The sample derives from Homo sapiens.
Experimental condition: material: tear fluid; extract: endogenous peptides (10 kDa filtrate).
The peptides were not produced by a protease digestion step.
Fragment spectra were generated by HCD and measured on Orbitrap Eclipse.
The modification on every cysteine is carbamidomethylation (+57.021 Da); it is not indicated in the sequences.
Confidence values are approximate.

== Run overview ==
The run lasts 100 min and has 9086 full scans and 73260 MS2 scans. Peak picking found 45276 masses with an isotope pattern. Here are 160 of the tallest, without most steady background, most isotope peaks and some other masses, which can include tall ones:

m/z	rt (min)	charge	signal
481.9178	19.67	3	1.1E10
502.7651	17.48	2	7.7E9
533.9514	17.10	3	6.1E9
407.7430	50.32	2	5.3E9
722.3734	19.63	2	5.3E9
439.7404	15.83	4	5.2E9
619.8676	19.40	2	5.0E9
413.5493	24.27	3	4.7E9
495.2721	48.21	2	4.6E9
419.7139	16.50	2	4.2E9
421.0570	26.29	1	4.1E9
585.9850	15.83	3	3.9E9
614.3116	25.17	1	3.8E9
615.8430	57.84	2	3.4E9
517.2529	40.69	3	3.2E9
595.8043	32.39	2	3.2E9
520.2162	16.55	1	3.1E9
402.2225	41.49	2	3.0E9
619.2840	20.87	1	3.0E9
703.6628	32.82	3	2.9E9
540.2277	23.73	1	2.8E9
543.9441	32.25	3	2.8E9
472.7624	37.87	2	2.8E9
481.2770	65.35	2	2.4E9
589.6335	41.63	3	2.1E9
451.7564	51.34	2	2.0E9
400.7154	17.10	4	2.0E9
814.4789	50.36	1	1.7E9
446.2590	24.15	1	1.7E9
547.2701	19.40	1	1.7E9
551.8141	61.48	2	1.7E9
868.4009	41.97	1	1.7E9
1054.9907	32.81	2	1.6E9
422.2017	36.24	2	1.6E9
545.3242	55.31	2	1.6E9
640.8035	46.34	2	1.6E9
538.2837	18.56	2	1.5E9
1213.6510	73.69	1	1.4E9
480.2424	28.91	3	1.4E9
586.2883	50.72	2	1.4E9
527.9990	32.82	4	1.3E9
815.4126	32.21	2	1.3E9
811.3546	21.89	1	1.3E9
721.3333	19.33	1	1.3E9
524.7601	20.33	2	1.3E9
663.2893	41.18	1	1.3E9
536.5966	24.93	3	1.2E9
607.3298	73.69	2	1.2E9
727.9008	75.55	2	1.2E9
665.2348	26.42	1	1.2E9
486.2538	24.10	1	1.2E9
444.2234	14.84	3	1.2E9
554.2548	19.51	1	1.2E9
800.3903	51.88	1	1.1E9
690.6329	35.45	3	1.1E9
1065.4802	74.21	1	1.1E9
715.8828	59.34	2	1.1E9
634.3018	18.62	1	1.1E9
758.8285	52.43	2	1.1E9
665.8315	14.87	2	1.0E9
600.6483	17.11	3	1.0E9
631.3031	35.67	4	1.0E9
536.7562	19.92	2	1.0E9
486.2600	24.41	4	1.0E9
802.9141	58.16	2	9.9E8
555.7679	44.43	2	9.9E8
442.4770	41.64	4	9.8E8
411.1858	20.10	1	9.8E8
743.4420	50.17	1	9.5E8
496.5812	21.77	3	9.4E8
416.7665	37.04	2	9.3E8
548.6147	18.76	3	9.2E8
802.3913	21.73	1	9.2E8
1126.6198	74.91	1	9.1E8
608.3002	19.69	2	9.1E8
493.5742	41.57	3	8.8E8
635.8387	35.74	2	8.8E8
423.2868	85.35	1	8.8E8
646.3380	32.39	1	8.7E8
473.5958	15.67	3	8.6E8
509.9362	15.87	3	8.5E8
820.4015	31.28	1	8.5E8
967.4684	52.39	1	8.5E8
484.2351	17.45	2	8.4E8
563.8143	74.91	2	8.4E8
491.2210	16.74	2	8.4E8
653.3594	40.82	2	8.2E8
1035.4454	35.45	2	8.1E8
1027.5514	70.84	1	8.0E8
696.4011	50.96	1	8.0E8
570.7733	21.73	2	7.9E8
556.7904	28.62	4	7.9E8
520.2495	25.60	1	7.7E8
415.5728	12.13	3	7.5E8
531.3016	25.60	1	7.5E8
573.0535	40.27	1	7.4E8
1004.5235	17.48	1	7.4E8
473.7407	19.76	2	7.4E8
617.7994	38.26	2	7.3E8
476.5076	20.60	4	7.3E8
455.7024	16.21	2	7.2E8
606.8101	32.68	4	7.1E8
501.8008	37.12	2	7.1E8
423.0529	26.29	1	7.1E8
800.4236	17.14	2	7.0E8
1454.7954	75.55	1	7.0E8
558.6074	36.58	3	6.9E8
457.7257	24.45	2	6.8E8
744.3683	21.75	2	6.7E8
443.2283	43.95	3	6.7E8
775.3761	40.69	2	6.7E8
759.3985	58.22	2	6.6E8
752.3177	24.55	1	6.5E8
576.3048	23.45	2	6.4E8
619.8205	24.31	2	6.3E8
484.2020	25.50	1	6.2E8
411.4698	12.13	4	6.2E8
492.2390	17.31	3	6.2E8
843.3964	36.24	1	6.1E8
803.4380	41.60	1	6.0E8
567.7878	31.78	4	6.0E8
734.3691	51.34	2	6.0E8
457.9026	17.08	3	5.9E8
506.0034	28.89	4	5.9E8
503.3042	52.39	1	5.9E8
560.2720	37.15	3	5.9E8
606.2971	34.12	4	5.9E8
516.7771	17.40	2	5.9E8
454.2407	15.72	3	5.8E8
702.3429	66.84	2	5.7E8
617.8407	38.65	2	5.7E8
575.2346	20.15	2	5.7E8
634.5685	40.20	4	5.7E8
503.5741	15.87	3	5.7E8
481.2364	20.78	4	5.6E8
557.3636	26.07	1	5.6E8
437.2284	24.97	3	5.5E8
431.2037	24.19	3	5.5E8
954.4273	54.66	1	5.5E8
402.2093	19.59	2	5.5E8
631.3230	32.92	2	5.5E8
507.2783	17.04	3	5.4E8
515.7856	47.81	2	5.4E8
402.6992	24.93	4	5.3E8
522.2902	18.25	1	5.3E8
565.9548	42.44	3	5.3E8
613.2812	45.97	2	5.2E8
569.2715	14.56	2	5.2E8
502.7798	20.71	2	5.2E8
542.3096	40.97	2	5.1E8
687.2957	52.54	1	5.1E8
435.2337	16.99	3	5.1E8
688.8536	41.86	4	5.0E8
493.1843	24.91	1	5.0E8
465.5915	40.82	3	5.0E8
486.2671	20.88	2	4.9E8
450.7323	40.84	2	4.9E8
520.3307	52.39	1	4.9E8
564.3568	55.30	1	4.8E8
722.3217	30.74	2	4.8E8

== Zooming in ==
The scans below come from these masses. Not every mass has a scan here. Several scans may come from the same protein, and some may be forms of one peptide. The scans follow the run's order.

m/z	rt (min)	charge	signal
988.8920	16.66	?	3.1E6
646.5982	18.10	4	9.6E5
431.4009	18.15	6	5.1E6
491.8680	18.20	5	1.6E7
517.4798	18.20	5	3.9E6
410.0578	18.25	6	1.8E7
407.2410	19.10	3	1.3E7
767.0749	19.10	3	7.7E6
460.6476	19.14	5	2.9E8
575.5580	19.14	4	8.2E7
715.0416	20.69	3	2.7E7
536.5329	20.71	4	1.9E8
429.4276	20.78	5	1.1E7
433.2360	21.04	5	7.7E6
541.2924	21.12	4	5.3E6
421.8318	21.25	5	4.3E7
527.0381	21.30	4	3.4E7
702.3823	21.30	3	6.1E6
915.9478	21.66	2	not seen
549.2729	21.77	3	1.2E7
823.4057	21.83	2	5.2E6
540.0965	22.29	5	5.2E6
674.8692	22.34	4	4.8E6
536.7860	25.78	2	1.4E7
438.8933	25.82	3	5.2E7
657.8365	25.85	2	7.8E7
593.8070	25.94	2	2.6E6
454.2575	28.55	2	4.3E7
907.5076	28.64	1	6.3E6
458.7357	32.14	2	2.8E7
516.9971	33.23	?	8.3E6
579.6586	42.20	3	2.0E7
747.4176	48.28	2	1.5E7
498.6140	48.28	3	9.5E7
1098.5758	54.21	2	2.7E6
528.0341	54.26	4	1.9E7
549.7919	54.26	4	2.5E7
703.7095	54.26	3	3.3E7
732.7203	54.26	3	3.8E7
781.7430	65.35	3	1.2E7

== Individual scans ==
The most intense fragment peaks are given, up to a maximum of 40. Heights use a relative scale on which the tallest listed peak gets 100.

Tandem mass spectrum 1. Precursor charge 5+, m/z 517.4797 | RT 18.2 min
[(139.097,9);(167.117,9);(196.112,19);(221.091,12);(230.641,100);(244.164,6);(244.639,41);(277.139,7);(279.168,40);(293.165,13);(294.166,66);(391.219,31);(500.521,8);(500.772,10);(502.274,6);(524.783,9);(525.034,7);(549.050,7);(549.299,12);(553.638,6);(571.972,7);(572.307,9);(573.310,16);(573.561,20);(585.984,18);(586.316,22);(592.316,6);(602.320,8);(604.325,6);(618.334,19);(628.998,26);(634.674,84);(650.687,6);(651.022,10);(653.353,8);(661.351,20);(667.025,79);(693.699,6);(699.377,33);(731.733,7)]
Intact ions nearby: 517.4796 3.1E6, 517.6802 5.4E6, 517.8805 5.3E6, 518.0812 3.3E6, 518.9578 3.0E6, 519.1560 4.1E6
Top candidate: RHPPPPPFQNQQRPPRRGHRQ
Certainty: 90%
Matched peaks: 196.112 is b3²⁺, 244.639 is b4²⁺, 277.139 is b2-NH3, 293.165 is b5²⁺, 294.166 is b2, 391.219 is b3, 592.316 is b15³⁺, 602.320 is y14³⁺, 634.674 is y15³⁺, 653.353 is y5, 667.025 is y16³⁺, 699.377 is y17³⁺, 731.733 is y18³⁺

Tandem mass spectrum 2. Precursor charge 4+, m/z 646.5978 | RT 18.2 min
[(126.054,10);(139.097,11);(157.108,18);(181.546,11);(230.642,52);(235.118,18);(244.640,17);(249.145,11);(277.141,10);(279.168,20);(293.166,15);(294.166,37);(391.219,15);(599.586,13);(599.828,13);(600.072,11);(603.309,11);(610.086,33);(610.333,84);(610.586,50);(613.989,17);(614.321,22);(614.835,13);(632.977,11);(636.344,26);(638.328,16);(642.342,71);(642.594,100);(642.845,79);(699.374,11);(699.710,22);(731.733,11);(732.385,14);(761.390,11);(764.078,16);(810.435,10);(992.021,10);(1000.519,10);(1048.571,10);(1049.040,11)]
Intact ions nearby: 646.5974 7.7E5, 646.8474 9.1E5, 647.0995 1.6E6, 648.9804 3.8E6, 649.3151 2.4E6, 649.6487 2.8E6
Same neutral mass as scan 1, at another charge and at about the same time. The peaks in common include that scan's b2, b3, b4²⁺, b5²⁺ and y17³⁺.
Top candidate: RHPPPPPFQNQQRPPRRGHRQ
Certainty: 60%
Matched peaks: 244.640 is b4²⁺, 277.141 is b2-NH3, 293.166 is b5²⁺, 294.166 is b2, 391.219 is b3, 642.342 is p-NH3⁴⁺, 642.594 is p-NH3⁴⁺ iso1, 642.845 is p-NH3⁴⁺ iso2, 699.374 is y17³⁺, 699.710 is y17³⁺ iso1, 764.078 is y19³⁺

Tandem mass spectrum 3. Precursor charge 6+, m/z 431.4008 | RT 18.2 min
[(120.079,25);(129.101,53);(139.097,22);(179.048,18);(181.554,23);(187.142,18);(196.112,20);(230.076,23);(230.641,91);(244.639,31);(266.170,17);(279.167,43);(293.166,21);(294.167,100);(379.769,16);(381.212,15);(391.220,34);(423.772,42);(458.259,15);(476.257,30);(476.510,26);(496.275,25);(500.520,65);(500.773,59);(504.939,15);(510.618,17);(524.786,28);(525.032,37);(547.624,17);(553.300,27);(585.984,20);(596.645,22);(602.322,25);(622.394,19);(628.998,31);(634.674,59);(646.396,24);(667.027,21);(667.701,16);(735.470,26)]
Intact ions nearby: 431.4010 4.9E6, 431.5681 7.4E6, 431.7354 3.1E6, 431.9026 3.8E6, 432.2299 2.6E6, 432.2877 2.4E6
The same neutral mass as scan 1, in a different charge state and at about the same time. Shared peaks include scan 1's b2, b3, b3²⁺, b4²⁺, b5²⁺, y14³⁺, y15³⁺ and y16³⁺.
Top candidate: RHPPPPPFQNQQRPPRRGHRQ
Certainty: 90%
Matched peaks: 120.079 is imm(F), 196.112 is b3²⁺, 244.639 is b4²⁺, 266.170 is a2, 293.166 is b5²⁺, 294.167 is b2, 381.212 is b7-H2O²⁺, 391.220 is b3, 510.618 is y12³⁺, 553.300 is y13³⁺, 602.322 is y14³⁺, 634.674 is y15³⁺, 667.027 is y16³⁺

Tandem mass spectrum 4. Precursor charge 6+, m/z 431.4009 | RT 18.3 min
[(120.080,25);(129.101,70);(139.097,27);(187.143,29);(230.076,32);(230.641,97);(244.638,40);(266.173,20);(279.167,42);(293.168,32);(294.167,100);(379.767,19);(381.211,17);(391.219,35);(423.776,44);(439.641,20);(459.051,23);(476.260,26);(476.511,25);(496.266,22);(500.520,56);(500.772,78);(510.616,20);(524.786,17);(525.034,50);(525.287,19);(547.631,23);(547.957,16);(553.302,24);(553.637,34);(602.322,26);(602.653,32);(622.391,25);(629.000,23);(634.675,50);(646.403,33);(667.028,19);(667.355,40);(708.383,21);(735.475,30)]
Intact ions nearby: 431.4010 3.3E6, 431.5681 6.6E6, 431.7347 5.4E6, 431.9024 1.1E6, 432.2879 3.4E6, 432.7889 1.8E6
Same neutral mass as scan 1, in a different charge state and at about the same time. Shared peaks include that scan's b2, b3, b4²⁺, b5²⁺, y14³⁺, y15³⁺ and y16³⁺.
Top candidate: RHPPPPPFQNQQRPPRRGHRQ
Certainty: 90%
Matched peaks: 120.080 is imm(F), 244.638 is b4²⁺, 266.173 is a2, 293.168 is b5²⁺, 294.167 is b2, 381.211 is b7-H2O²⁺, 391.219 is b3, 510.616 is y12³⁺, 553.302 is y13³⁺, 553.637 is y13³⁺ iso1, 602.322 is y14³⁺, 602.653 is y14³⁺ iso1, 634.675 is y15³⁺, 667.028 is y16³⁺, 708.383 is y11²⁺

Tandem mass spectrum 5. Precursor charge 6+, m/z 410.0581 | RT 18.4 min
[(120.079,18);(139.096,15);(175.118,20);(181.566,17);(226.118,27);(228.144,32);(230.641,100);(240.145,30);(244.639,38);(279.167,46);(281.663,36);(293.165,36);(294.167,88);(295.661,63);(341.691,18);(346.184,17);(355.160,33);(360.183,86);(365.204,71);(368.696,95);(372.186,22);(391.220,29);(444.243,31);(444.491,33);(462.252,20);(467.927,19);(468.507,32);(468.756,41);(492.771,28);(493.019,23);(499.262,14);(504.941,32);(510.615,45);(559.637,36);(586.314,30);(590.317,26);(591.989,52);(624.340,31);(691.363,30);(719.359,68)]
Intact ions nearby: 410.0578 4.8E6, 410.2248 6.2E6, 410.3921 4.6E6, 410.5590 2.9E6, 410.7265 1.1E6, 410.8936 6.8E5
Compared with scan 3, this peptide measures about 128.06 Da lighter. Recurring here: that scan's b2, b3, b4²⁺ and b5²⁺. Shifted by that mass, divided by the ion's charge: that scan's y12³⁺ to 467.927 (y11³⁺ here), y13³⁺ to 510.615 (y12³⁺ here), y14³⁺ to 559.637 (y13³⁺ here), y15³⁺ to 591.989 (y14³⁺ here), y16³⁺ to 624.340 (y15³⁺ here).
Top candidate: RHPPPPPFQNQQRPPRRGHR
Certainty: 90%
Matched peaks: 120.079 is imm(F), 175.118 is y1, 244.639 is b4²⁺, 293.165 is b5²⁺, 294.167 is b2, 341.691 is b6²⁺, 391.220 is b3, 467.927 is y11³⁺, 510.615 is y12³⁺, 559.637 is y13³⁺, 591.989 is y14³⁺, 624.340 is y15³⁺

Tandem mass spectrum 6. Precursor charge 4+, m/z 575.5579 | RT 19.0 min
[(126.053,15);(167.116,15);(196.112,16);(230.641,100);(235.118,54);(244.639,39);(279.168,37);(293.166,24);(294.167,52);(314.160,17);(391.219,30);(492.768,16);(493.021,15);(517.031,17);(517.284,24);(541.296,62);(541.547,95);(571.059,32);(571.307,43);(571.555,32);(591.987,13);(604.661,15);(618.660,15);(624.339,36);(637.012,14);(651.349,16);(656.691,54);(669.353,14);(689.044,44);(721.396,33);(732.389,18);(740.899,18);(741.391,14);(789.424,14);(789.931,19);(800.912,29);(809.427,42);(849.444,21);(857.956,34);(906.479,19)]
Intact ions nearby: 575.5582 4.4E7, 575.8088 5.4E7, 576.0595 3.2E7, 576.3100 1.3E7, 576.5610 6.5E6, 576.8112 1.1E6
Relative to scan 5, this peptide measures about 156.10 Da lighter. Shared peaks include scan 5's b2, b3, b4²⁺ and b5²⁺.
Top candidate: RHPPPPPFQNQQRPPRRGH
Certainty: 90%
Matched peaks: 196.112 is b3²⁺, 244.639 is b4²⁺, 293.166 is b5²⁺, 294.167 is b2, 391.219 is b3, 571.059 is p-H2O⁴⁺, 571.307 is p-NH3⁴⁺, 571.555 is p-NH3⁴⁺ iso1, 604.661 is y15³⁺, 637.012 is y16³⁺, 669.353 is y17³⁺, 800.912 is y13-NH3²⁺, 809.427 is y13²⁺, 849.444 is y14-NH3²⁺, 857.956 is y14²⁺, 906.479 is y15²⁺

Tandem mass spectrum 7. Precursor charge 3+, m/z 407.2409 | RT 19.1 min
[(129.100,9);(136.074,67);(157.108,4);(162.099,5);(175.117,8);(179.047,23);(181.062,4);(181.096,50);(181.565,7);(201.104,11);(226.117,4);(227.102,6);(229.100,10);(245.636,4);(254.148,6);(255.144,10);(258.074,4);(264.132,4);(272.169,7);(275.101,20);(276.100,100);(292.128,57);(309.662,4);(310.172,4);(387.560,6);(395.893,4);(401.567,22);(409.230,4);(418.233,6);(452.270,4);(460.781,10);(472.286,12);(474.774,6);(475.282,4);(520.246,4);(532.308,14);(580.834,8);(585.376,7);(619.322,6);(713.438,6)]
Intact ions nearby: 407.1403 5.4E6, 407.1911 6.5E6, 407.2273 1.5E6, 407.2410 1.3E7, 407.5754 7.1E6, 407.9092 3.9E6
Top candidate: RGHRQLSLPR
Certainty: 99%
Matched peaks: 157.108 is y1-H2O, 175.117 is y1, 245.636 is b4-NH3²⁺, 254.148 is b4²⁺, 255.144 is y2-NH3, 272.169 is y2, 309.662 is b5-NH3²⁺, 401.567 is p-NH3³⁺, 409.230 is b7-H2O²⁺, 418.233 is b7²⁺, 472.286 is y4, 474.774 is b8²⁺, 532.308 is y9²⁺, 585.376 is y5, 713.438 is y6

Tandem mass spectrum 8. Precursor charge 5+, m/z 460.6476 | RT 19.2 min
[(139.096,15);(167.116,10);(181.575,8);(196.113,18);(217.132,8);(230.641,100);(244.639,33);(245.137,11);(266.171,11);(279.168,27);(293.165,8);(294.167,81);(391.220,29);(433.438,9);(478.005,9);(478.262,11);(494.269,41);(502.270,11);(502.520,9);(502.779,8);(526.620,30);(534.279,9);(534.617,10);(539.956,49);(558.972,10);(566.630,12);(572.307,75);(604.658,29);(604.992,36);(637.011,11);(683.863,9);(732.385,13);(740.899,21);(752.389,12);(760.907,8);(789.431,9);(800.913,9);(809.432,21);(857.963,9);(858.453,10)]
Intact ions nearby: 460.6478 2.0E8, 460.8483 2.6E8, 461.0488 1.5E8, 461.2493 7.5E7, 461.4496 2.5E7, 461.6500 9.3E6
The same neutral mass as scan 6, at another charge and at about the same time. Recurring here: scan 6's b3, b3²⁺, b4²⁺, b5²⁺, y13²⁺, y14²⁺, y15³⁺ and y16³⁺.
Top candidate: RHPPPPPFQNQQRPPRRGH
Certainty: 90%
Matched peaks: 196.113 is b3²⁺, 244.639 is b4²⁺, 266.171 is a2, 293.165 is b5²⁺, 294.167 is b2, 391.220 is b3, 539.956 is y13³⁺, 572.307 is y14³⁺, 604.658 is y15³⁺, 604.992 is y15³⁺ iso1, 637.011 is y16³⁺, 752.389 is y12-NH3²⁺, 760.907 is y12²⁺, 800.913 is y13-NH3²⁺, 809.432 is y13²⁺, 857.963 is y14²⁺

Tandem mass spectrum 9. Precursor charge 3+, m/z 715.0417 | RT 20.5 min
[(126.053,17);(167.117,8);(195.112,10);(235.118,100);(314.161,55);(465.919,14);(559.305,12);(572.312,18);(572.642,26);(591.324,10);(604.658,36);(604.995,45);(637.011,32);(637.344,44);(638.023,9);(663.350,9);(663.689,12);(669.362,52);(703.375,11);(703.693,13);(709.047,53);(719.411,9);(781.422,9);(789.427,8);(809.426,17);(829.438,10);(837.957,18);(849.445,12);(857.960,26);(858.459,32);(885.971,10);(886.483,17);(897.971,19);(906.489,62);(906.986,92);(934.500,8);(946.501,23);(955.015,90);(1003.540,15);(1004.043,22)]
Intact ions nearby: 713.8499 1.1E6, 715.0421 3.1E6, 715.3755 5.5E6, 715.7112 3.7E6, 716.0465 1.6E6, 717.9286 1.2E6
Against scan 8, this peptide measures about 156.10 Da lighter. Shared peaks include scan 8's y13²⁺, y14²⁺, y15³⁺ and y16³⁺. Shifted by that mass: scan 8's b3 to 235.118 (b2 here).
Top candidate: HPPPPPFQNQQRPPRRGH
Certainty: 90%
Matched peaks: 235.118 is b2, 314.161 is b3-H2O, 604.658 is y15³⁺, 604.995 is y15³⁺ iso1, 637.011 is y16³⁺, 637.344 is y16³⁺ iso1, 669.362 is y17³⁺, 709.047 is p-H2O³⁺, 719.411 is y6, 809.426 is y13²⁺, 849.445 is y14-NH3²⁺, 857.960 is y14²⁺, 858.459 is y14²⁺ iso1, 897.971 is y15-NH3²⁺, 906.489 is y15²⁺, 906.986 is y15²⁺ iso1, 946.501 is y16-NH3²⁺, 955.015 is y16²⁺, 1003.540 is y17²⁺, 1004.043 is y17²⁺ iso1

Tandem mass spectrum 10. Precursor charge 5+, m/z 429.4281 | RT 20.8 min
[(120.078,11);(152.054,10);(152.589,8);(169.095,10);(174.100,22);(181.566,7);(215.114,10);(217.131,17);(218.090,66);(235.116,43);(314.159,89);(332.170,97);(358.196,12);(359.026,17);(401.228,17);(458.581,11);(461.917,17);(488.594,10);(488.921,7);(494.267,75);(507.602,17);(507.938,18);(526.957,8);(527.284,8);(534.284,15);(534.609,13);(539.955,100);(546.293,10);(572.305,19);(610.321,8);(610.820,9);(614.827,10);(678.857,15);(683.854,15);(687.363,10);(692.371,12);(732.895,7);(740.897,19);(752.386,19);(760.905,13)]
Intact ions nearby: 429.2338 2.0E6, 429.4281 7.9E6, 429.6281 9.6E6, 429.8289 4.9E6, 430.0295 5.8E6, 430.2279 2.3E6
Compared with scan 8, the neutral mass is about 156.10 Da lighter. The peaks in common include scan 8's y12²⁺, y13³⁺ and y14³⁺. Moved by the same mass, divided by the ion's charge: scan 8's b3 to 235.116 (b2 here), b5²⁺ to 215.114 (b4²⁺ here).
Top candidate: HPPPPPFQNQQRPPRRGH
Certainty: 90%
Matched peaks: 120.078 is imm(F), 215.114 is b4²⁺, 235.116 is b2, 314.159 is b3-H2O, 332.170 is b3, 458.581 is y11³⁺, 507.602 is y12³⁺, 507.938 is b13³⁺, 539.955 is y13³⁺, 572.305 is y14³⁺, 614.827 is y10-NH3²⁺, 678.857 is y11-NH3²⁺, 687.363 is y11²⁺, 752.386 is b7-H2O, 760.905 is y12²⁺

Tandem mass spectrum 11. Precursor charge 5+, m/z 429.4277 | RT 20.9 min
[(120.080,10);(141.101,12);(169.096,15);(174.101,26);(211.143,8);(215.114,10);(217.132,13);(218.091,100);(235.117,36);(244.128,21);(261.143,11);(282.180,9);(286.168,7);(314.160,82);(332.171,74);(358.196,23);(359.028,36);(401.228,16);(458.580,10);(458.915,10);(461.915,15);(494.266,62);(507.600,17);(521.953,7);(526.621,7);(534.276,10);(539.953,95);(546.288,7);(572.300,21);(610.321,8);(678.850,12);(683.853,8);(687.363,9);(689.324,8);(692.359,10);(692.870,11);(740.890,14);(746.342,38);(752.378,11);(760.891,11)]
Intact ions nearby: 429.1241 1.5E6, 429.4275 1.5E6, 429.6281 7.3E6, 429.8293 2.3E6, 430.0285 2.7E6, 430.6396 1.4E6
Same precursor as scan 10 and at about the same time. Shared peaks include scan 10's b3, b4²⁺, y11²⁺, y11³⁺, y12²⁺, y12³⁺, y13³⁺ and y14³⁺.
Top candidate: HPPPPPFQNQQRPPRRGH
Certainty: 90%
Matched peaks: 120.080 is imm(F), 215.114 is b4²⁺, 235.117 is b2, 314.160 is b3-H2O, 332.171 is b3, 458.580 is y11³⁺, 458.915 is y11³⁺ iso1, 507.600 is y12³⁺, 539.953 is y13³⁺, 572.300 is y14³⁺, 678.850 is y11-NH3²⁺, 687.363 is y11²⁺, 752.378 is b7-H2O, 760.891 is y12²⁺

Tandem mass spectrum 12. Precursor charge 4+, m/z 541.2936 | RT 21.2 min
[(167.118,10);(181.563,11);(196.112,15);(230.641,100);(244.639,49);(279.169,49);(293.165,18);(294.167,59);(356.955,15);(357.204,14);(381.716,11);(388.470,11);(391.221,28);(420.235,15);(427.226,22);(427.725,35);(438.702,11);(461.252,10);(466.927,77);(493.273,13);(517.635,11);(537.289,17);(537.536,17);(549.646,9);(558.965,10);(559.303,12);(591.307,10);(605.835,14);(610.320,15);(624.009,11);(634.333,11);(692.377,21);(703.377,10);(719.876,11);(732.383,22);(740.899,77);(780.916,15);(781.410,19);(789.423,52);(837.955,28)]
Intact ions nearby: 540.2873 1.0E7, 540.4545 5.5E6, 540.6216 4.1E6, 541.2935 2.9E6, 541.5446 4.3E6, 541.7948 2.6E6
Relative to scan 8, the neutral mass is about 137.06 Da lighter. Recurring here: scan 8's b2, b3, b3²⁺, b4²⁺ and b5²⁺. Moved by the same mass, divided by the ion's charge: that scan's y12²⁺ to 692.377 (y11²⁺ here), y13²⁺ to 740.899 (y12²⁺ here), y14²⁺ to 789.423 (y13²⁺ here), y15³⁺ to 558.965 (y14³⁺ here).
Top candidate: RHPPPPPFQNQQRPPRRG
Certainty: 90%
Matched peaks: 196.112 is b3²⁺, 244.639 is b4²⁺, 293.165 is b5²⁺, 294.167 is b2, 391.221 is b3, 558.965 is y14³⁺, 559.303 is y14³⁺ iso1, 610.320 is y10-NH3²⁺, 692.377 is y11²⁺, 732.383 is y12-NH3²⁺, 740.899 is y12²⁺, 780.916 is y13-NH3²⁺, 789.423 is y13²⁺, 837.955 is y14²⁺

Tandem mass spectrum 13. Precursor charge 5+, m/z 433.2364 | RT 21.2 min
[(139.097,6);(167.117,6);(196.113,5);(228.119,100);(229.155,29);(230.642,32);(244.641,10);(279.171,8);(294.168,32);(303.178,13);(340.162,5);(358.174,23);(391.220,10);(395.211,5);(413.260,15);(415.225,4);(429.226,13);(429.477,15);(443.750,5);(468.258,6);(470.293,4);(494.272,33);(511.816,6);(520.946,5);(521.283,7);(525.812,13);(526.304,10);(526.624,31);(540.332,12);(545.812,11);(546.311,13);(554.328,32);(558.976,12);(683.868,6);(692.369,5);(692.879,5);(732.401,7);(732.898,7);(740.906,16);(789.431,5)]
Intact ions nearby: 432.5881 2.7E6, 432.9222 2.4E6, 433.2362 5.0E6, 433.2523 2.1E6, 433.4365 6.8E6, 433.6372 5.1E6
The same neutral mass as scan 12, at another charge and at about the same time. Recurring here: that scan's b2, b3, b3²⁺, b4²⁺, y11²⁺, y12²⁺, y13²⁺ and y14³⁺.
Top candidate: RHPPPPPFQNQQRPPRRG
Certainty: 90%
Matched peaks: 196.113 is b3²⁺, 244.641 is b4²⁺, 294.168 is b2, 391.220 is b3, 429.226 is internal HPPP, 494.272 is y12³⁺, 526.624 is y13³⁺, 558.976 is y14³⁺, 683.868 is y11-NH3²⁺, 692.369 is y11²⁺, 732.401 is y12-NH3²⁺, 732.898 is y12-NH3²⁺ iso1, 740.906 is y12²⁺, 789.431 is y13²⁺

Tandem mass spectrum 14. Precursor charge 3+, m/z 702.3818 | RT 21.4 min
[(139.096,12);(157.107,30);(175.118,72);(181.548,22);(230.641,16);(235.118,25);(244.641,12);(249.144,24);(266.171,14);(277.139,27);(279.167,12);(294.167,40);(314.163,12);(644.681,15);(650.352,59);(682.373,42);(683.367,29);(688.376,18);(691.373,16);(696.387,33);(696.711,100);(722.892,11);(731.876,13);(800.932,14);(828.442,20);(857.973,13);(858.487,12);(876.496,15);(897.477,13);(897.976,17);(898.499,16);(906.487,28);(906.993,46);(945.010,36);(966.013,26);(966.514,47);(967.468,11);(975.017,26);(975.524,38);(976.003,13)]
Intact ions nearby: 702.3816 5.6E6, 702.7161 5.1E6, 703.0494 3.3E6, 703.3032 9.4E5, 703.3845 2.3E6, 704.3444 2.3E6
Compared with scan 5, this peptide measures about 350.18 Da lighter. The peaks in common include scan 5's b2, b4²⁺ and y1.
Top candidate: RHPPPPPFQNQQRPPRR
Certainty: 90%
Matched peaks: 157.107 is y1-H2O, 175.118 is y1, 235.118 is internal HP, 244.641 is b4²⁺, 266.171 is a2, 277.139 is b2-NH3, 294.167 is b2, 650.352 is y16³⁺, 682.373 is b6, 696.387 is p-H2O³⁺, 696.711 is p-NH3³⁺, 800.932 is y13-NH3²⁺, 857.973 is y14²⁺, 897.976 is y15-NH3²⁺, 906.487 is y15²⁺, 906.993 is y15²⁺ iso1, 966.013 is b16²⁺, 966.514 is y16-NH3²⁺, 975.017 is y16²⁺, 975.524 is y16²⁺ iso1

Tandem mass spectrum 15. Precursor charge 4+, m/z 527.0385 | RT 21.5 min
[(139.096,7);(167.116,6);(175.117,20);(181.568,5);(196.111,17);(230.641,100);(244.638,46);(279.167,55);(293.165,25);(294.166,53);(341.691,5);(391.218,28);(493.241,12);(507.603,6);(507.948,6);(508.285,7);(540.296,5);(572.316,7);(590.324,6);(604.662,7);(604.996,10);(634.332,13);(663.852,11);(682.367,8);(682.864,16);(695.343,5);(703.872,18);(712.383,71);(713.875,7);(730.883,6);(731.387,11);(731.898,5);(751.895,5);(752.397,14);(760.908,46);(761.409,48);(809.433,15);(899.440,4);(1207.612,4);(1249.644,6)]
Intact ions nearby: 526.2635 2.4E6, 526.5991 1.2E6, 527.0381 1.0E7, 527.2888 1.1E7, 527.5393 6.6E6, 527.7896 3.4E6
The same neutral mass as scan 14, in a different charge state and at about the same time. The peaks in common include scan 14's b2, b4²⁺, b6 and y1.
Top candidate: RHPPPPPFQNQQRPPRR
Certainty: 99%
Matched peaks: 175.117 is y1, 196.111 is b3²⁺, 244.638 is b4²⁺, 293.165 is b5²⁺, 294.166 is b2, 341.691 is b6²⁺, 391.218 is b3, 507.603 is y12³⁺, 572.316 is y14³⁺, 590.324 is y9²⁺, 604.662 is y15³⁺, 604.996 is y15³⁺ iso1, 663.852 is y10²⁺, 682.367 is b6, 703.872 is y11-NH3²⁺, 712.383 is y11²⁺, 752.397 is y12-NH3²⁺, 760.908 is y12²⁺, 761.409 is b7-H2O, 809.433 is y13²⁺

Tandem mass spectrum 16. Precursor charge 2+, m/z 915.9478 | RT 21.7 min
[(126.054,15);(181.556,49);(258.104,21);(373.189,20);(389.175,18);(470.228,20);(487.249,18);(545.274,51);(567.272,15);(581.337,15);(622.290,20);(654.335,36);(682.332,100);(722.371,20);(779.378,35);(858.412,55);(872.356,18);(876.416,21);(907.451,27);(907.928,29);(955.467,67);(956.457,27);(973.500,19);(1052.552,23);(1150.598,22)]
Top candidate: GGHHRHPPPPPFQNQQ
Certainty: 90%
Matched peaks: 258.104 is y2-NH3, 373.189 is internal PFQ, 389.175 is b4, 487.249 is b9²⁺, 545.274 is b5, 654.335 is a6, 682.332 is b6, 779.378 is b7, 858.412 is y7, 907.451 is p-NH3²⁺, 955.467 is y8, 956.457 is b9-NH3, 973.500 is b9

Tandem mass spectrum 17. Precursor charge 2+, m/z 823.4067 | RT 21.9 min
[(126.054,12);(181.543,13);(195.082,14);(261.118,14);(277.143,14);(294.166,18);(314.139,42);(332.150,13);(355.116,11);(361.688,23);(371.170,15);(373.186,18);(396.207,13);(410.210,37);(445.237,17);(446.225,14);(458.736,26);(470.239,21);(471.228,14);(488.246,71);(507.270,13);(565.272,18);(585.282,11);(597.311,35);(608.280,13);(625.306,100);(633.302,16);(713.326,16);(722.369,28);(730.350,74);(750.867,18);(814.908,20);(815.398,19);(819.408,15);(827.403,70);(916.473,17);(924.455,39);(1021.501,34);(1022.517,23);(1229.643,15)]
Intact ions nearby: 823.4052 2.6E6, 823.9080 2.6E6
Top candidate: GHHRHPPPPPFQNQ
Certainty: 99%
Matched peaks: 261.118 is y2, 294.166 is internal HR, 314.139 is b3-H2O, 332.150 is b3, 371.170 is y3-H2O, 373.186 is internal PFQ, 410.210 is b7²⁺, 458.736 is b8²⁺, 470.239 is b4-H2O, 471.228 is b4-NH3, 488.246 is b4, 507.270 is b9²⁺, 597.311 is a5, 608.280 is b5-NH3, 625.306 is b5, 633.302 is y5, 713.326 is y6-NH3, 722.369 is b6, 730.350 is y6, 814.908 is p-NH3²⁺, 819.408 is b7, 827.403 is y7, 916.473 is b8, 924.455 is y8, 1021.501 is y9

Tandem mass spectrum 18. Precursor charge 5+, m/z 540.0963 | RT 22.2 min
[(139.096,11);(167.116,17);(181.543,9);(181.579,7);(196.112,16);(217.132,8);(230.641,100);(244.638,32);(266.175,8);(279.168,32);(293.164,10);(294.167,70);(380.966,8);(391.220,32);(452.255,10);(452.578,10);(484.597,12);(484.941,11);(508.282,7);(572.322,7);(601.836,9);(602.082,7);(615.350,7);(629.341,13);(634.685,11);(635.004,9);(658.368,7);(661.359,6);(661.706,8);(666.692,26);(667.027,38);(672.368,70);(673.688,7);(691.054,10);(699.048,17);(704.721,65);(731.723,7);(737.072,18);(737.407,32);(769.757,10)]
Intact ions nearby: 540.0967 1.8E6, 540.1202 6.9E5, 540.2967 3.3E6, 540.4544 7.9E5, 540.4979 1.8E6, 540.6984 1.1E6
Compared with scan 1, the neutral mass is about 113.08 Da heavier. Shared peaks include that scan's b2, b3, b3²⁺, b4²⁺ and b5²⁺. Shifted by that mass, divided by the ion's charge: that scan's y15³⁺ to 672.368 (y16³⁺ here), y16³⁺ to 704.721 (y17³⁺ here), y17³⁺ to 737.072 (y18³⁺ here).
Top candidate: RHPPPPPFQNQQRPPRRGHRQL
Certainty: 60%
Matched peaks: 196.112 is b3²⁺, 244.638 is b4²⁺, 266.175 is a2, 293.164 is b5²⁺, 294.167 is b2, 391.220 is b3, 672.368 is y16³⁺, 704.721 is y17³⁺, 737.072 is y18³⁺, 737.407 is y18³⁺ iso1

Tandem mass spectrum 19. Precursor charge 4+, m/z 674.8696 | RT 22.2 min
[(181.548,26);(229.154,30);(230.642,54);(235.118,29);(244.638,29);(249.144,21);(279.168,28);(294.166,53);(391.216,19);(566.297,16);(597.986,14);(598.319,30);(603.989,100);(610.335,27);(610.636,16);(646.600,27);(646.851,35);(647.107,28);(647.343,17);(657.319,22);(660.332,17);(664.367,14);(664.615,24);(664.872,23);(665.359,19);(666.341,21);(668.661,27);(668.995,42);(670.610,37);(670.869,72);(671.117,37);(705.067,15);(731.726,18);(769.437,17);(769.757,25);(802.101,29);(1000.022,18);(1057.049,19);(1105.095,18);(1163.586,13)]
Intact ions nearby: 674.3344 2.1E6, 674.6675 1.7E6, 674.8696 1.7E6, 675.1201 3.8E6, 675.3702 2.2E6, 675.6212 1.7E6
Compared with scan 1, the neutral mass is about 113.09 Da heavier. Recurring here: that scan's b2, b3 and b4²⁺.
Top candidate: RHPPPPPFQNQQRPPRRGHRQL
Certainty: 60%
Matched peaks: 244.638 is b4²⁺, 294.166 is b2, 391.216 is b3, 610.335 is y5, 664.367 is b6-H2O, 670.610 is p-NH3⁴⁺, 1105.095 is y18²⁺

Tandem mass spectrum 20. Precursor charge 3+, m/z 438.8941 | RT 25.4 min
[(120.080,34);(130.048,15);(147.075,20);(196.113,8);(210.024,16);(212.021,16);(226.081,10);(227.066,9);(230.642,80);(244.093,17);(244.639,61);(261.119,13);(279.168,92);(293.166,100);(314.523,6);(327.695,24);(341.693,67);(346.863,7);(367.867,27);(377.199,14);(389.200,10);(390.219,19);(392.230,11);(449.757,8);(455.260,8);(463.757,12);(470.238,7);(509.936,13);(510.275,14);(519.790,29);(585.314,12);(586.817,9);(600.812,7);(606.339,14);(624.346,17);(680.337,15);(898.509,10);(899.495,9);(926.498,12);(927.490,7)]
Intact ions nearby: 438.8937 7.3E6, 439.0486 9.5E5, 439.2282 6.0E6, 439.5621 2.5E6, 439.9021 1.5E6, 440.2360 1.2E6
Against scan 17, this peptide measures about 331.14 Da lighter. Recurring here: that scan's y2. Shifted by that mass, divided by the ion's charge: scan 17's b7²⁺ to 244.639 (b4²⁺ here), b8²⁺ to 293.166 (b5²⁺ here), b9²⁺ to 341.693 (b6²⁺ here).
Top candidate: RHPPPPPFQNQ
Certainty: 99%
Matched peaks: 120.080 is imm(F), 130.048 is y1-NH3, 147.075 is y1, 196.113 is b3²⁺, 244.093 is y2-NH3, 244.639 is b4²⁺, 261.119 is y2, 293.166 is b5²⁺, 341.693 is b6²⁺, 390.219 is b7²⁺, 463.757 is b8²⁺, 470.238 is internal PPFQ, 898.509 is a8, 926.498 is b8

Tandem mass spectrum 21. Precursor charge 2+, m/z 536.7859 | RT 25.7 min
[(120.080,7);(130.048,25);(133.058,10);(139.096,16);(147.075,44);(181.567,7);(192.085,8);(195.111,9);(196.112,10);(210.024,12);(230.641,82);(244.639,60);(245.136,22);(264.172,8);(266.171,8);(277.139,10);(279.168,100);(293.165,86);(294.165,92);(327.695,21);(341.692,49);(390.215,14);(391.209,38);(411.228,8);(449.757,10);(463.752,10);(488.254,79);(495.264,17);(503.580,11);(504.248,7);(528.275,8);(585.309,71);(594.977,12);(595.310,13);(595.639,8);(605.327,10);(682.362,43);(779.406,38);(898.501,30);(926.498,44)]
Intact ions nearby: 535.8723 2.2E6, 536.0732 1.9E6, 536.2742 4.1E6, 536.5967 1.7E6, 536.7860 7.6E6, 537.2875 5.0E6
Relative to scan 20, this peptide measures about 242.10 Da lighter. Shared peaks include that scan's b4²⁺, b5²⁺, b6²⁺, b7²⁺, b8, b8²⁺ and y1.
Top candidate: RHPPPPPFQ
Certainty: 98%
Matched peaks: 120.080 is imm(F), 130.048 is y1-NH3, 147.075 is y1, 195.111 is internal PP, 244.639 is b4²⁺, 266.171 is a2, 277.139 is b2-NH3, 293.165 is b5²⁺, 294.165 is b2, 341.692 is b6²⁺, 390.215 is b7²⁺, 463.752 is b8²⁺, 488.254 is y4, 528.275 is p-NH3²⁺, 585.309 is y5, 682.362 is y6, 779.406 is y7, 898.501 is a8, 926.498 is b8

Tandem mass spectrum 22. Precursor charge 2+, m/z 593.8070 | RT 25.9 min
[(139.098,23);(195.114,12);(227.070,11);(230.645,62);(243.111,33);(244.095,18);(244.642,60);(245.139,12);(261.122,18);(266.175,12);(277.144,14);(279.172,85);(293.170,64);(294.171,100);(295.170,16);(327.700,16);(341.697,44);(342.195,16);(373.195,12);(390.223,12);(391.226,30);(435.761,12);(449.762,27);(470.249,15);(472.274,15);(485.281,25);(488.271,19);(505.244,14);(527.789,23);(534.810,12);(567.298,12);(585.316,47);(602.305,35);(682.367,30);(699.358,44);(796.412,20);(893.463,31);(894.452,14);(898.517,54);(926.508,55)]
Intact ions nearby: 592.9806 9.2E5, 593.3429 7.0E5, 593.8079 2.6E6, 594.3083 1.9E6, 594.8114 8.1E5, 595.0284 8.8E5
Against scan 21, this peptide measures about 114.04 Da heavier. Shared peaks include that scan's b2, b5²⁺, b6²⁺, b7²⁺ and b8. Shifted by that mass: that scan's y1 to 261.122 (y2 here), y4 to 602.305 (y5 here), y5 to 699.358 (y6 here), y6 to 796.412 (y7 here), y7 to 893.463 (y8 here).
Top candidate: RHPPPPPFQN
Certainty: 99%
Matched peaks: 195.114 is internal PP, 243.111 is y2-H2O, 244.095 is y2-NH3, 261.122 is y2, 266.175 is a2, 277.144 is b2-NH3, 293.170 is b5²⁺, 294.171 is b2, 341.697 is b6²⁺, 373.195 is internal PFQ, 390.223 is b7²⁺, 391.226 is b3, 470.249 is internal PPFQ, 488.271 is b4, 505.244 is y4, 527.789 is b9²⁺, 567.298 is internal PPPFQ, 602.305 is y5, 699.358 is y6, 796.412 is y7, 893.463 is y8, 898.517 is a8, 926.508 is b8

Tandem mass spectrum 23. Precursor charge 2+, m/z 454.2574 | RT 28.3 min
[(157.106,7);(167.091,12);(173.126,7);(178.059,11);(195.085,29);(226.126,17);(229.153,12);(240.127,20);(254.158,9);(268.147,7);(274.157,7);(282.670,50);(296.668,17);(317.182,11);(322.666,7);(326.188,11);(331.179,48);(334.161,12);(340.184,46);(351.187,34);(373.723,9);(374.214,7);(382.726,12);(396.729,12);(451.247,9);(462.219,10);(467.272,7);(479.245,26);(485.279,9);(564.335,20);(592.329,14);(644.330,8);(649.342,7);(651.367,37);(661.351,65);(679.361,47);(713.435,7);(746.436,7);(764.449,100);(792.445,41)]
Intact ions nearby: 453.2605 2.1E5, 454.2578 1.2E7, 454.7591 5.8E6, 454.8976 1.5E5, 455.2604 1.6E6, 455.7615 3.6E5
Top candidate: GHRQLSLP
Certainty: 95%
Matched peaks: 167.091 is a2, 195.085 is b2, 229.153 is y2, 240.127 is b4²⁺, 296.668 is b5²⁺, 331.179 is b6-H2O²⁺, 334.161 is b3-NH3, 340.184 is b6²⁺, 351.187 is b3, 396.729 is b7²⁺, 462.219 is b4-NH3, 479.245 is b4, 485.279 is internal RQLS, 564.335 is a5, 592.329 is b5, 651.367 is a6, 661.351 is b6-H2O, 679.361 is b6, 713.435 is y6, 764.449 is a7, 792.445 is b7

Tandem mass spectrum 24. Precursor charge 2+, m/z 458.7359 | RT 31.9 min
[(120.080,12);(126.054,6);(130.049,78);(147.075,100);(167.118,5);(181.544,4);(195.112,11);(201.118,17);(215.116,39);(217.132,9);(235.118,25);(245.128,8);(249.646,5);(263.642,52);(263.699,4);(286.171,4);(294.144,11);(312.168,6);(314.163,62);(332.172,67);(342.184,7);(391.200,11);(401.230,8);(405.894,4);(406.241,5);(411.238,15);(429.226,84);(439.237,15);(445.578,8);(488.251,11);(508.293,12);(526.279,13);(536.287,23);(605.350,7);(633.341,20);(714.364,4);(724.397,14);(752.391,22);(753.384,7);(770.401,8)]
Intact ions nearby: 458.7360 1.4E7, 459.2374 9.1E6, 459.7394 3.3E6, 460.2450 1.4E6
Relative to scan 21, this peptide measures about 156.10 Da lighter. Recurring here: that scan's y1 and y4. Moved by the same mass, divided by the ion's charge: that scan's b5²⁺ to 215.116 (b4²⁺ here), b6²⁺ to 263.642 (b5²⁺ here), b7²⁺ to 312.168 (b6²⁺ here), b8 to 770.401 (b7 here).
Top candidate: HPPPPPFQ
Certainty: 99%
Matched peaks: 120.080 is imm(F), 130.049 is y1-NH3, 147.075 is y1, 167.118 is internal PP-CO, 195.112 is internal PP, 215.116 is b4²⁺, 217.132 is internal PF-CO, 235.118 is b2, 245.128 is internal PF, 263.642 is b5²⁺, 294.144 is y2, 312.168 is b6²⁺, 314.163 is b3-H2O, 332.172 is b3, 391.200 is y3, 401.230 is a4, 429.226 is b4, 439.237 is internal PPPF, 488.251 is y4, 526.279 is b5, 536.287 is internal PPPPF, 633.341 is internal PPPPPF, 752.391 is b7-H2O, 770.401 is b7

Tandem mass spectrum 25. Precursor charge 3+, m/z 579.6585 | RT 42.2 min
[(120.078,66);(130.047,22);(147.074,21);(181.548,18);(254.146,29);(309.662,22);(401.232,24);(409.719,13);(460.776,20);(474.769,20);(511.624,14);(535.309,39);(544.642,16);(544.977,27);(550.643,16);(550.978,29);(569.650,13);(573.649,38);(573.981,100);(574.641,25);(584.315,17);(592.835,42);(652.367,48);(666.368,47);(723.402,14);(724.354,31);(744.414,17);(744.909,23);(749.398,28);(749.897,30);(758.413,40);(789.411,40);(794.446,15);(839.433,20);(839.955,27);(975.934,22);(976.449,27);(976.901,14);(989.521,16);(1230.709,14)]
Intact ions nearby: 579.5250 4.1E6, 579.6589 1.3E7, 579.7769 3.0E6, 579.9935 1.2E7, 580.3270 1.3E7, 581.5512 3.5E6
Compared with scan 7, the neutral mass is about 517.25 Da heavier. Recurring here: that scan's b4²⁺ and b8²⁺. Moved by the same mass: scan 7's y2 to 789.411 (y7 here), y4 to 989.521 (y9 here).
Top candidate: RGHRQLSLPRFPSVS
Certainty: 60%
Matched peaks: 120.078 is imm(F), 254.146 is b4²⁺, 309.662 is b5-NH3²⁺, 409.719 is b7-NH3²⁺, 474.769 is b8²⁺, 573.649 is p-H2O³⁺, 592.835 is b10-NH3²⁺, 666.368 is b11-NH3²⁺, 723.402 is b12²⁺, 789.411 is y7, 989.521 is y9

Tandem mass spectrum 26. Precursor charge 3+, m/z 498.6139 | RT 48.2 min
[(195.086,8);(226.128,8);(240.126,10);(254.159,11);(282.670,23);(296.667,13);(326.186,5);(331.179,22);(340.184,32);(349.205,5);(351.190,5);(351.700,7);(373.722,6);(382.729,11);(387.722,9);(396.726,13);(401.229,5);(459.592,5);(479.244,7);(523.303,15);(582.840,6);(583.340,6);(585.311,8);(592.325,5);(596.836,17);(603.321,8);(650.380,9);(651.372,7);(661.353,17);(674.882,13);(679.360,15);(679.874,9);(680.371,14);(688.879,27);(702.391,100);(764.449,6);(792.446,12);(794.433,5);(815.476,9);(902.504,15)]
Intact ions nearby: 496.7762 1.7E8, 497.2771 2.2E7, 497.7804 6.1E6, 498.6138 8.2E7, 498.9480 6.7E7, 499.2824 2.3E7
Compared with scan 23, the neutral mass is about 586.32 Da heavier. The peaks in common include scan 23's b4, b4²⁺, b5, b5²⁺, b6, b6²⁺, b7 and b7²⁺. Moved by the same mass: scan 23's y2 to 815.476 (y7 here).
Top candidate: GHRQLSLPRFPSV
Certainty: 99%
Matched peaks: 195.086 is b2, 240.126 is b4²⁺, 254.159 is internal PR, 296.667 is b5²⁺, 331.179 is b6-H2O²⁺, 340.184 is b6²⁺, 351.190 is b3, 351.700 is y6²⁺, 387.722 is b7-H2O²⁺, 396.726 is b7²⁺, 401.229 is internal PRF, 479.244 is b4, 523.303 is b9²⁺, 585.311 is internal PRFPS, 592.325 is b5, 596.836 is b10²⁺, 650.380 is y11²⁺, 661.353 is b6-H2O, 679.360 is b6, 679.874 is b12-H2O²⁺, 680.371 is b12-NH3²⁺, 688.879 is b12²⁺, 702.391 is y6, 764.449 is a7, 792.446 is b7, 815.476 is y7, 902.504 is y8

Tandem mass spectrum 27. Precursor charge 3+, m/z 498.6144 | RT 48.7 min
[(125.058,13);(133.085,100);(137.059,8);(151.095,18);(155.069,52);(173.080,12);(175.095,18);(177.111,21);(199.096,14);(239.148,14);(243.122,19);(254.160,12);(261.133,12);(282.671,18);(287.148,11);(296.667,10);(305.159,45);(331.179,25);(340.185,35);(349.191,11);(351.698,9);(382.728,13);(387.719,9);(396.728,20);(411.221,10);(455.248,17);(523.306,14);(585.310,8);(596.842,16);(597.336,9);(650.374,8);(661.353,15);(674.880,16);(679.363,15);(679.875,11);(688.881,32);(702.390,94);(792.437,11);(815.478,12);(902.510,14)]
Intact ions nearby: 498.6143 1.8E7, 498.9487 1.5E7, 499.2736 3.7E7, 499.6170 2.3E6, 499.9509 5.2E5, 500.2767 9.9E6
Same precursor as scan 26. Shared peaks include scan 26's b9²⁺, b10²⁺, b12²⁺, y6, y6²⁺, y7, y8 and y11²⁺.
Top candidate: GHRQLSLPRFPSV
Certainty: 99%
Matched peaks: 254.160 is internal PR, 296.667 is b5²⁺, 331.179 is b6-H2O²⁺, 340.185 is b6²⁺, 351.698 is y6²⁺, 387.719 is b7-H2O²⁺, 396.728 is b7²⁺, 523.306 is b9²⁺, 585.310 is internal PRFPS, 596.842 is b10²⁺, 650.374 is y11²⁺, 661.353 is b6-H2O, 679.363 is b6, 679.875 is b12-H2O²⁺, 688.881 is b12²⁺, 702.390 is y6, 792.437 is b7, 815.478 is y7, 902.510 is y8

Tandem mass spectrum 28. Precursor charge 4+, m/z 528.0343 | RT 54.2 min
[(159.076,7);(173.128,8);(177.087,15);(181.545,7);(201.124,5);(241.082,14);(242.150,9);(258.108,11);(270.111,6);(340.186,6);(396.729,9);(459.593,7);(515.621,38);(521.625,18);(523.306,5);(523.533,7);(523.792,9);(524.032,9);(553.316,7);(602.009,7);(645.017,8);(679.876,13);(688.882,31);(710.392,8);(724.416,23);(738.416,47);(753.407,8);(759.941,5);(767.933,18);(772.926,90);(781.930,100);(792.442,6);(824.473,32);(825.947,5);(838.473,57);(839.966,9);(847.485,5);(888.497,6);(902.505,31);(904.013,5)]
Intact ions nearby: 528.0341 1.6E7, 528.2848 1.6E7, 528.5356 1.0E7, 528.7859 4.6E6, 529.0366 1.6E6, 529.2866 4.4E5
Compared with scan 27, this peptide measures about 615.29 Da heavier. The peaks in common include scan 27's b6²⁺, b7, b7²⁺, b9²⁺ and b12²⁺.
Top candidate: GHRQLSLPRFPSVSLQEAS
Certainty: 99%
Matched peaks: 159.076 is y2-H2O, 173.128 is internal LS-CO, 177.087 is y2, 201.124 is internal LS, 242.150 is internal QL, 258.108 is internal QE, 340.186 is b6²⁺, 396.729 is b7²⁺, 459.593 is b12³⁺, 521.625 is b14³⁺, 523.306 is b9²⁺, 523.533 is p-H2O⁴⁺, 602.009 is b16³⁺, 645.017 is b17³⁺, 679.876 is b12-H2O²⁺, 688.882 is b12²⁺, 738.416 is b13²⁺, 772.926 is b14-H2O²⁺, 781.930 is b14²⁺, 792.442 is b7, 838.473 is b15²⁺, 902.505 is b16²⁺

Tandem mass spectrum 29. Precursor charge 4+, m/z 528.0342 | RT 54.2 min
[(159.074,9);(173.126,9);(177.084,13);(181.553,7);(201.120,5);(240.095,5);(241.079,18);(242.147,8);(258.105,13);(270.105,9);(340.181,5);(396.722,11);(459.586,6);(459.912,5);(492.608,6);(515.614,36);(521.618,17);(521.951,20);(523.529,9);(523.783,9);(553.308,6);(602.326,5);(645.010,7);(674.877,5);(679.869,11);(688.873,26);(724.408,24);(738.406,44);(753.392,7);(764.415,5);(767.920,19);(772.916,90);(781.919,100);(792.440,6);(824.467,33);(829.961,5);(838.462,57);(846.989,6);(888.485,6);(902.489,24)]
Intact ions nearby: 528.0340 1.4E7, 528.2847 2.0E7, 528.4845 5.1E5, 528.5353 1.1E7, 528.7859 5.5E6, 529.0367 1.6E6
Same precursor as scan 28 and at about the same time. Shared peaks include that scan's b12³⁺, b13²⁺, b14²⁺, b14³⁺, b15²⁺, b16²⁺, b17³⁺ and y2.
Top candidate: GHRQLSLPRFPSVSLQEAS
Certainty: 90%
Matched peaks: 159.074 is y2-H2O, 173.126 is internal LS-CO, 177.084 is y2, 201.120 is internal LS, 240.095 is internal QE-H2O, 242.147 is internal QL, 258.105 is internal QE, 340.181 is b6²⁺, 396.722 is b7²⁺, 459.586 is b12³⁺, 492.608 is b13³⁺, 521.618 is b14³⁺, 521.951 is b14³⁺ iso1, 523.529 is p-H2O⁴⁺, 523.783 is p-H2O⁴⁺ iso1, 645.010 is b17³⁺, 679.869 is b12-H2O²⁺, 688.873 is b12²⁺, 738.406 is b13²⁺, 772.916 is b14-H2O²⁺, 781.919 is b14²⁺, 792.440 is b7, 838.462 is b15²⁺, 902.489 is b16²⁺

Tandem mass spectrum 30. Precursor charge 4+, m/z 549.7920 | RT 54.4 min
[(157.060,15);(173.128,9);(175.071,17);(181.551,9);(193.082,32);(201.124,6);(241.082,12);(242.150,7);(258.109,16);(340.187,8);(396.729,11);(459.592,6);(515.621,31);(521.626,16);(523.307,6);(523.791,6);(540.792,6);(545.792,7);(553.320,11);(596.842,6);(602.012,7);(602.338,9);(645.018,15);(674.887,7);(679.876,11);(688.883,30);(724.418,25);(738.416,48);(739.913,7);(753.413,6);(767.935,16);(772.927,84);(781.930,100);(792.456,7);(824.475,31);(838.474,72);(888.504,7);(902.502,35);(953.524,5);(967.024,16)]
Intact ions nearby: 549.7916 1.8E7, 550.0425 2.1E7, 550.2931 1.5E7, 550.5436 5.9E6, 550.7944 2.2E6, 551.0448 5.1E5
Relative to scan 28, this peptide measures about 87.03 Da heavier. Recurring here: that scan's b12³⁺, b13²⁺, b14²⁺, b14³⁺, b15²⁺, b16²⁺, b16³⁺ and b17³⁺.
Top candidate: GHRQLSLPRFPSVSLQEASS
Certainty: 99%
Matched peaks: 173.128 is internal LS-CO, 175.071 is y2-H2O, 193.082 is y2, 201.124 is internal LS, 242.150 is internal QL, 258.109 is internal QE, 340.187 is b6²⁺, 396.729 is b7²⁺, 459.592 is b12³⁺, 521.626 is b14³⁺, 523.307 is b9²⁺, 596.842 is b10²⁺, 602.012 is b16³⁺, 645.018 is b17³⁺, 679.876 is b12-H2O²⁺, 688.883 is b12²⁺, 738.416 is b13²⁺, 772.927 is b14-H2O²⁺, 781.930 is b14²⁺, 792.456 is b7, 838.474 is b15²⁺, 902.502 is b16²⁺, 967.024 is b17²⁺

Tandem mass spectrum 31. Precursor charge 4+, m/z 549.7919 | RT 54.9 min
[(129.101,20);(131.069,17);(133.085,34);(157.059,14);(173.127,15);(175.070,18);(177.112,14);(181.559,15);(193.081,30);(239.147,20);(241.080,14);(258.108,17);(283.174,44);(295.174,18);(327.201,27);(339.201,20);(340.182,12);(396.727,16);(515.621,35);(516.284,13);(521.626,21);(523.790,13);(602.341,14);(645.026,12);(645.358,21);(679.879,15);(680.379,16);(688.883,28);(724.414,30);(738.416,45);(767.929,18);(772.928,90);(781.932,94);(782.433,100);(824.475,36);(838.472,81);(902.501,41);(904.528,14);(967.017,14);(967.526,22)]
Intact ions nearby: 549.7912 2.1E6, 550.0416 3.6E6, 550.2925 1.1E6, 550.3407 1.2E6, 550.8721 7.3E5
Same precursor as scan 30. Recurring here: that scan's b13²⁺, b14²⁺, b14³⁺, b15²⁺, b16²⁺, b17²⁺, b17³⁺ and y2.
Top candidate: GHRQLSLPRFPSVSLQEASS
Certainty: 99%
Matched peaks: 175.070 is y2-H2O, 193.081 is y2, 258.108 is internal QE, 340.182 is b6²⁺, 396.727 is b7²⁺, 521.626 is b14³⁺, 645.026 is b17³⁺, 645.358 is b11²⁺, 679.879 is b12-H2O²⁺, 680.379 is b12-NH3²⁺, 688.883 is b12²⁺, 738.416 is b13²⁺, 772.928 is b14-H2O²⁺, 781.932 is b14²⁺, 782.433 is b14²⁺ iso1, 838.472 is b15²⁺, 902.501 is b16²⁺, 967.017 is b17²⁺, 967.526 is b17²⁺ iso1

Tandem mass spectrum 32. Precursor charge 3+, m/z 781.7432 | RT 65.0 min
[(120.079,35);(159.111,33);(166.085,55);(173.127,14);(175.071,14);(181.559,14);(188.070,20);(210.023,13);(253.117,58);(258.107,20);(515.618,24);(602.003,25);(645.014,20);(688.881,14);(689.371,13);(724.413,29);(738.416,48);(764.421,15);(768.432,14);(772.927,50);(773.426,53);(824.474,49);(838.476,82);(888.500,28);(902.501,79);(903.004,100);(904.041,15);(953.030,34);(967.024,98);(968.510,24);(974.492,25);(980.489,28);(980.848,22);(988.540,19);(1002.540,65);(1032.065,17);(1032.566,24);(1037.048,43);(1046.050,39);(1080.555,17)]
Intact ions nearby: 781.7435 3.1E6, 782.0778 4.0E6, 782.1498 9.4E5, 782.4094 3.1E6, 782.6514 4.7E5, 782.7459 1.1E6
Relative to scan 30, this peptide measures about 147.07 Da heavier. Recurring here: scan 30's b12²⁺, b13²⁺, b15²⁺, b16²⁺ and b17²⁺.
Top candidate: GHRQLSLPRFPSVSLQEASSF
Certainty: 90%
Matched peaks: 120.079 is imm(F), 166.085 is y1, 175.071 is internal SS, 253.117 is y2, 258.107 is internal QE, 688.881 is b12²⁺, 738.416 is b13²⁺, 772.927 is b14-H2O²⁺, 773.426 is b14-NH3²⁺, 838.476 is b15²⁺, 902.501 is b16²⁺, 903.004 is b16²⁺ iso1, 967.024 is b17²⁺, 1002.540 is b18²⁺, 1037.048 is b19-H2O²⁺, 1046.050 is b19²⁺, 1080.555 is b20-H2O²⁺

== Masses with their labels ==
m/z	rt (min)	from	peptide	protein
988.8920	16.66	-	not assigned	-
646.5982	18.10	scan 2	RHPPPPPFQNQQRPPRRGHRQ (uncertain)	PRR4, if the peptide is right
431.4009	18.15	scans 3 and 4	RHPPPPPFQNQQRPPRRGHRQ	PRR4
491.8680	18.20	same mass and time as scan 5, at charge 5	RHPPPPPFQNQQRPPRRGHR	PRR4
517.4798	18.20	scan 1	RHPPPPPFQNQQRPPRRGHRQ	PRR4
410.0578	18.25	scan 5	RHPPPPPFQNQQRPPRRGHR	PRR4
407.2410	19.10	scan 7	RGHRQLSLPR	PRR4
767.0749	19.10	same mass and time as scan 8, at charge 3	RHPPPPPFQNQQRPPRRGH	PRR4
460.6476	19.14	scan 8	RHPPPPPFQNQQRPPRRGH	PRR4
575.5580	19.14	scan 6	RHPPPPPFQNQQRPPRRGH	PRR4
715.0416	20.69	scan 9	HPPPPPFQNQQRPPRRGH	PRR4
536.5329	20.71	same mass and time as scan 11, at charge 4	HPPPPPFQNQQRPPRRGH	PRR4
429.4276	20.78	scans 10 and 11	HPPPPPFQNQQRPPRRGH	PRR4
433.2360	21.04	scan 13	RHPPPPPFQNQQRPPRRG	PRR4
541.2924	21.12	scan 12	RHPPPPPFQNQQRPPRRG	PRR4
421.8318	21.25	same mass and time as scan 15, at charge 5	RHPPPPPFQNQQRPPRR	PRR4
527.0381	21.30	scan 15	RHPPPPPFQNQQRPPRR	PRR4
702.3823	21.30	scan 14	RHPPPPPFQNQQRPPRR	PRR4
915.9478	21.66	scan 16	GGHHRHPPPPPFQNQQ	PRR4
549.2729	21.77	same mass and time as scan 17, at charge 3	GHHRHPPPPPFQNQ	PRR4
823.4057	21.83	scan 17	GHHRHPPPPPFQNQ	PRR4
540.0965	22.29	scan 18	RHPPPPPFQNQQRPPRRGHRQL (uncertain)	PRR4, if the peptide is right
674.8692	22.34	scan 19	RHPPPPPFQNQQRPPRRGHRQL (uncertain)	PRR4, if the peptide is right
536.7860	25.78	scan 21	RHPPPPPFQ	PRR4
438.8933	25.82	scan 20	RHPPPPPFQNQ	PRR4
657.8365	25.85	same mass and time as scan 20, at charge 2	RHPPPPPFQNQ	PRR4
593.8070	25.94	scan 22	RHPPPPPFQN	PRR4
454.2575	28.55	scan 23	GHRQLSLP	PRR4
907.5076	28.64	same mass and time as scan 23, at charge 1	GHRQLSLP	PRR4
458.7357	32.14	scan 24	HPPPPPFQ	PRR4
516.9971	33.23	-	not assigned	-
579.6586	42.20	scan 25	RGHRQLSLPRFPSVS (uncertain)	PRR4, if the peptide is right
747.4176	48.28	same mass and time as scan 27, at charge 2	GHRQLSLPRFPSV	PRR4
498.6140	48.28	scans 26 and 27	GHRQLSLPRFPSV	PRR4
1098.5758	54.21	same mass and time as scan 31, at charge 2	GHRQLSLPRFPSVSLQEASS	PRR4
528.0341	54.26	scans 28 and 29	GHRQLSLPRFPSVSLQEAS	PRR4
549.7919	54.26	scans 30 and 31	GHRQLSLPRFPSVSLQEASS	PRR4
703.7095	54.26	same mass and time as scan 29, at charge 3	GHRQLSLPRFPSVSLQEAS	PRR4
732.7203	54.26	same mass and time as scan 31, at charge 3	GHRQLSLPRFPSVSLQEASS	PRR4
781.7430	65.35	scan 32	GHRQLSLPRFPSVSLQEASSF	PRR4

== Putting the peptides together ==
- Scans 1, 3, 4, 5, 6, 7, 8, 9, 10, 11, 12, 13, 14, 15, 16, 17, 20, 21, 22, 23, 24, 26, 27, 28, 29, 30, 31 and 32: 18 peptides of Proline-rich protein 4 (PRR4, Q16378). These scans cover residues 77-118 of its 134 residues. Scans 2, 18, 19 and 25 may belong here too.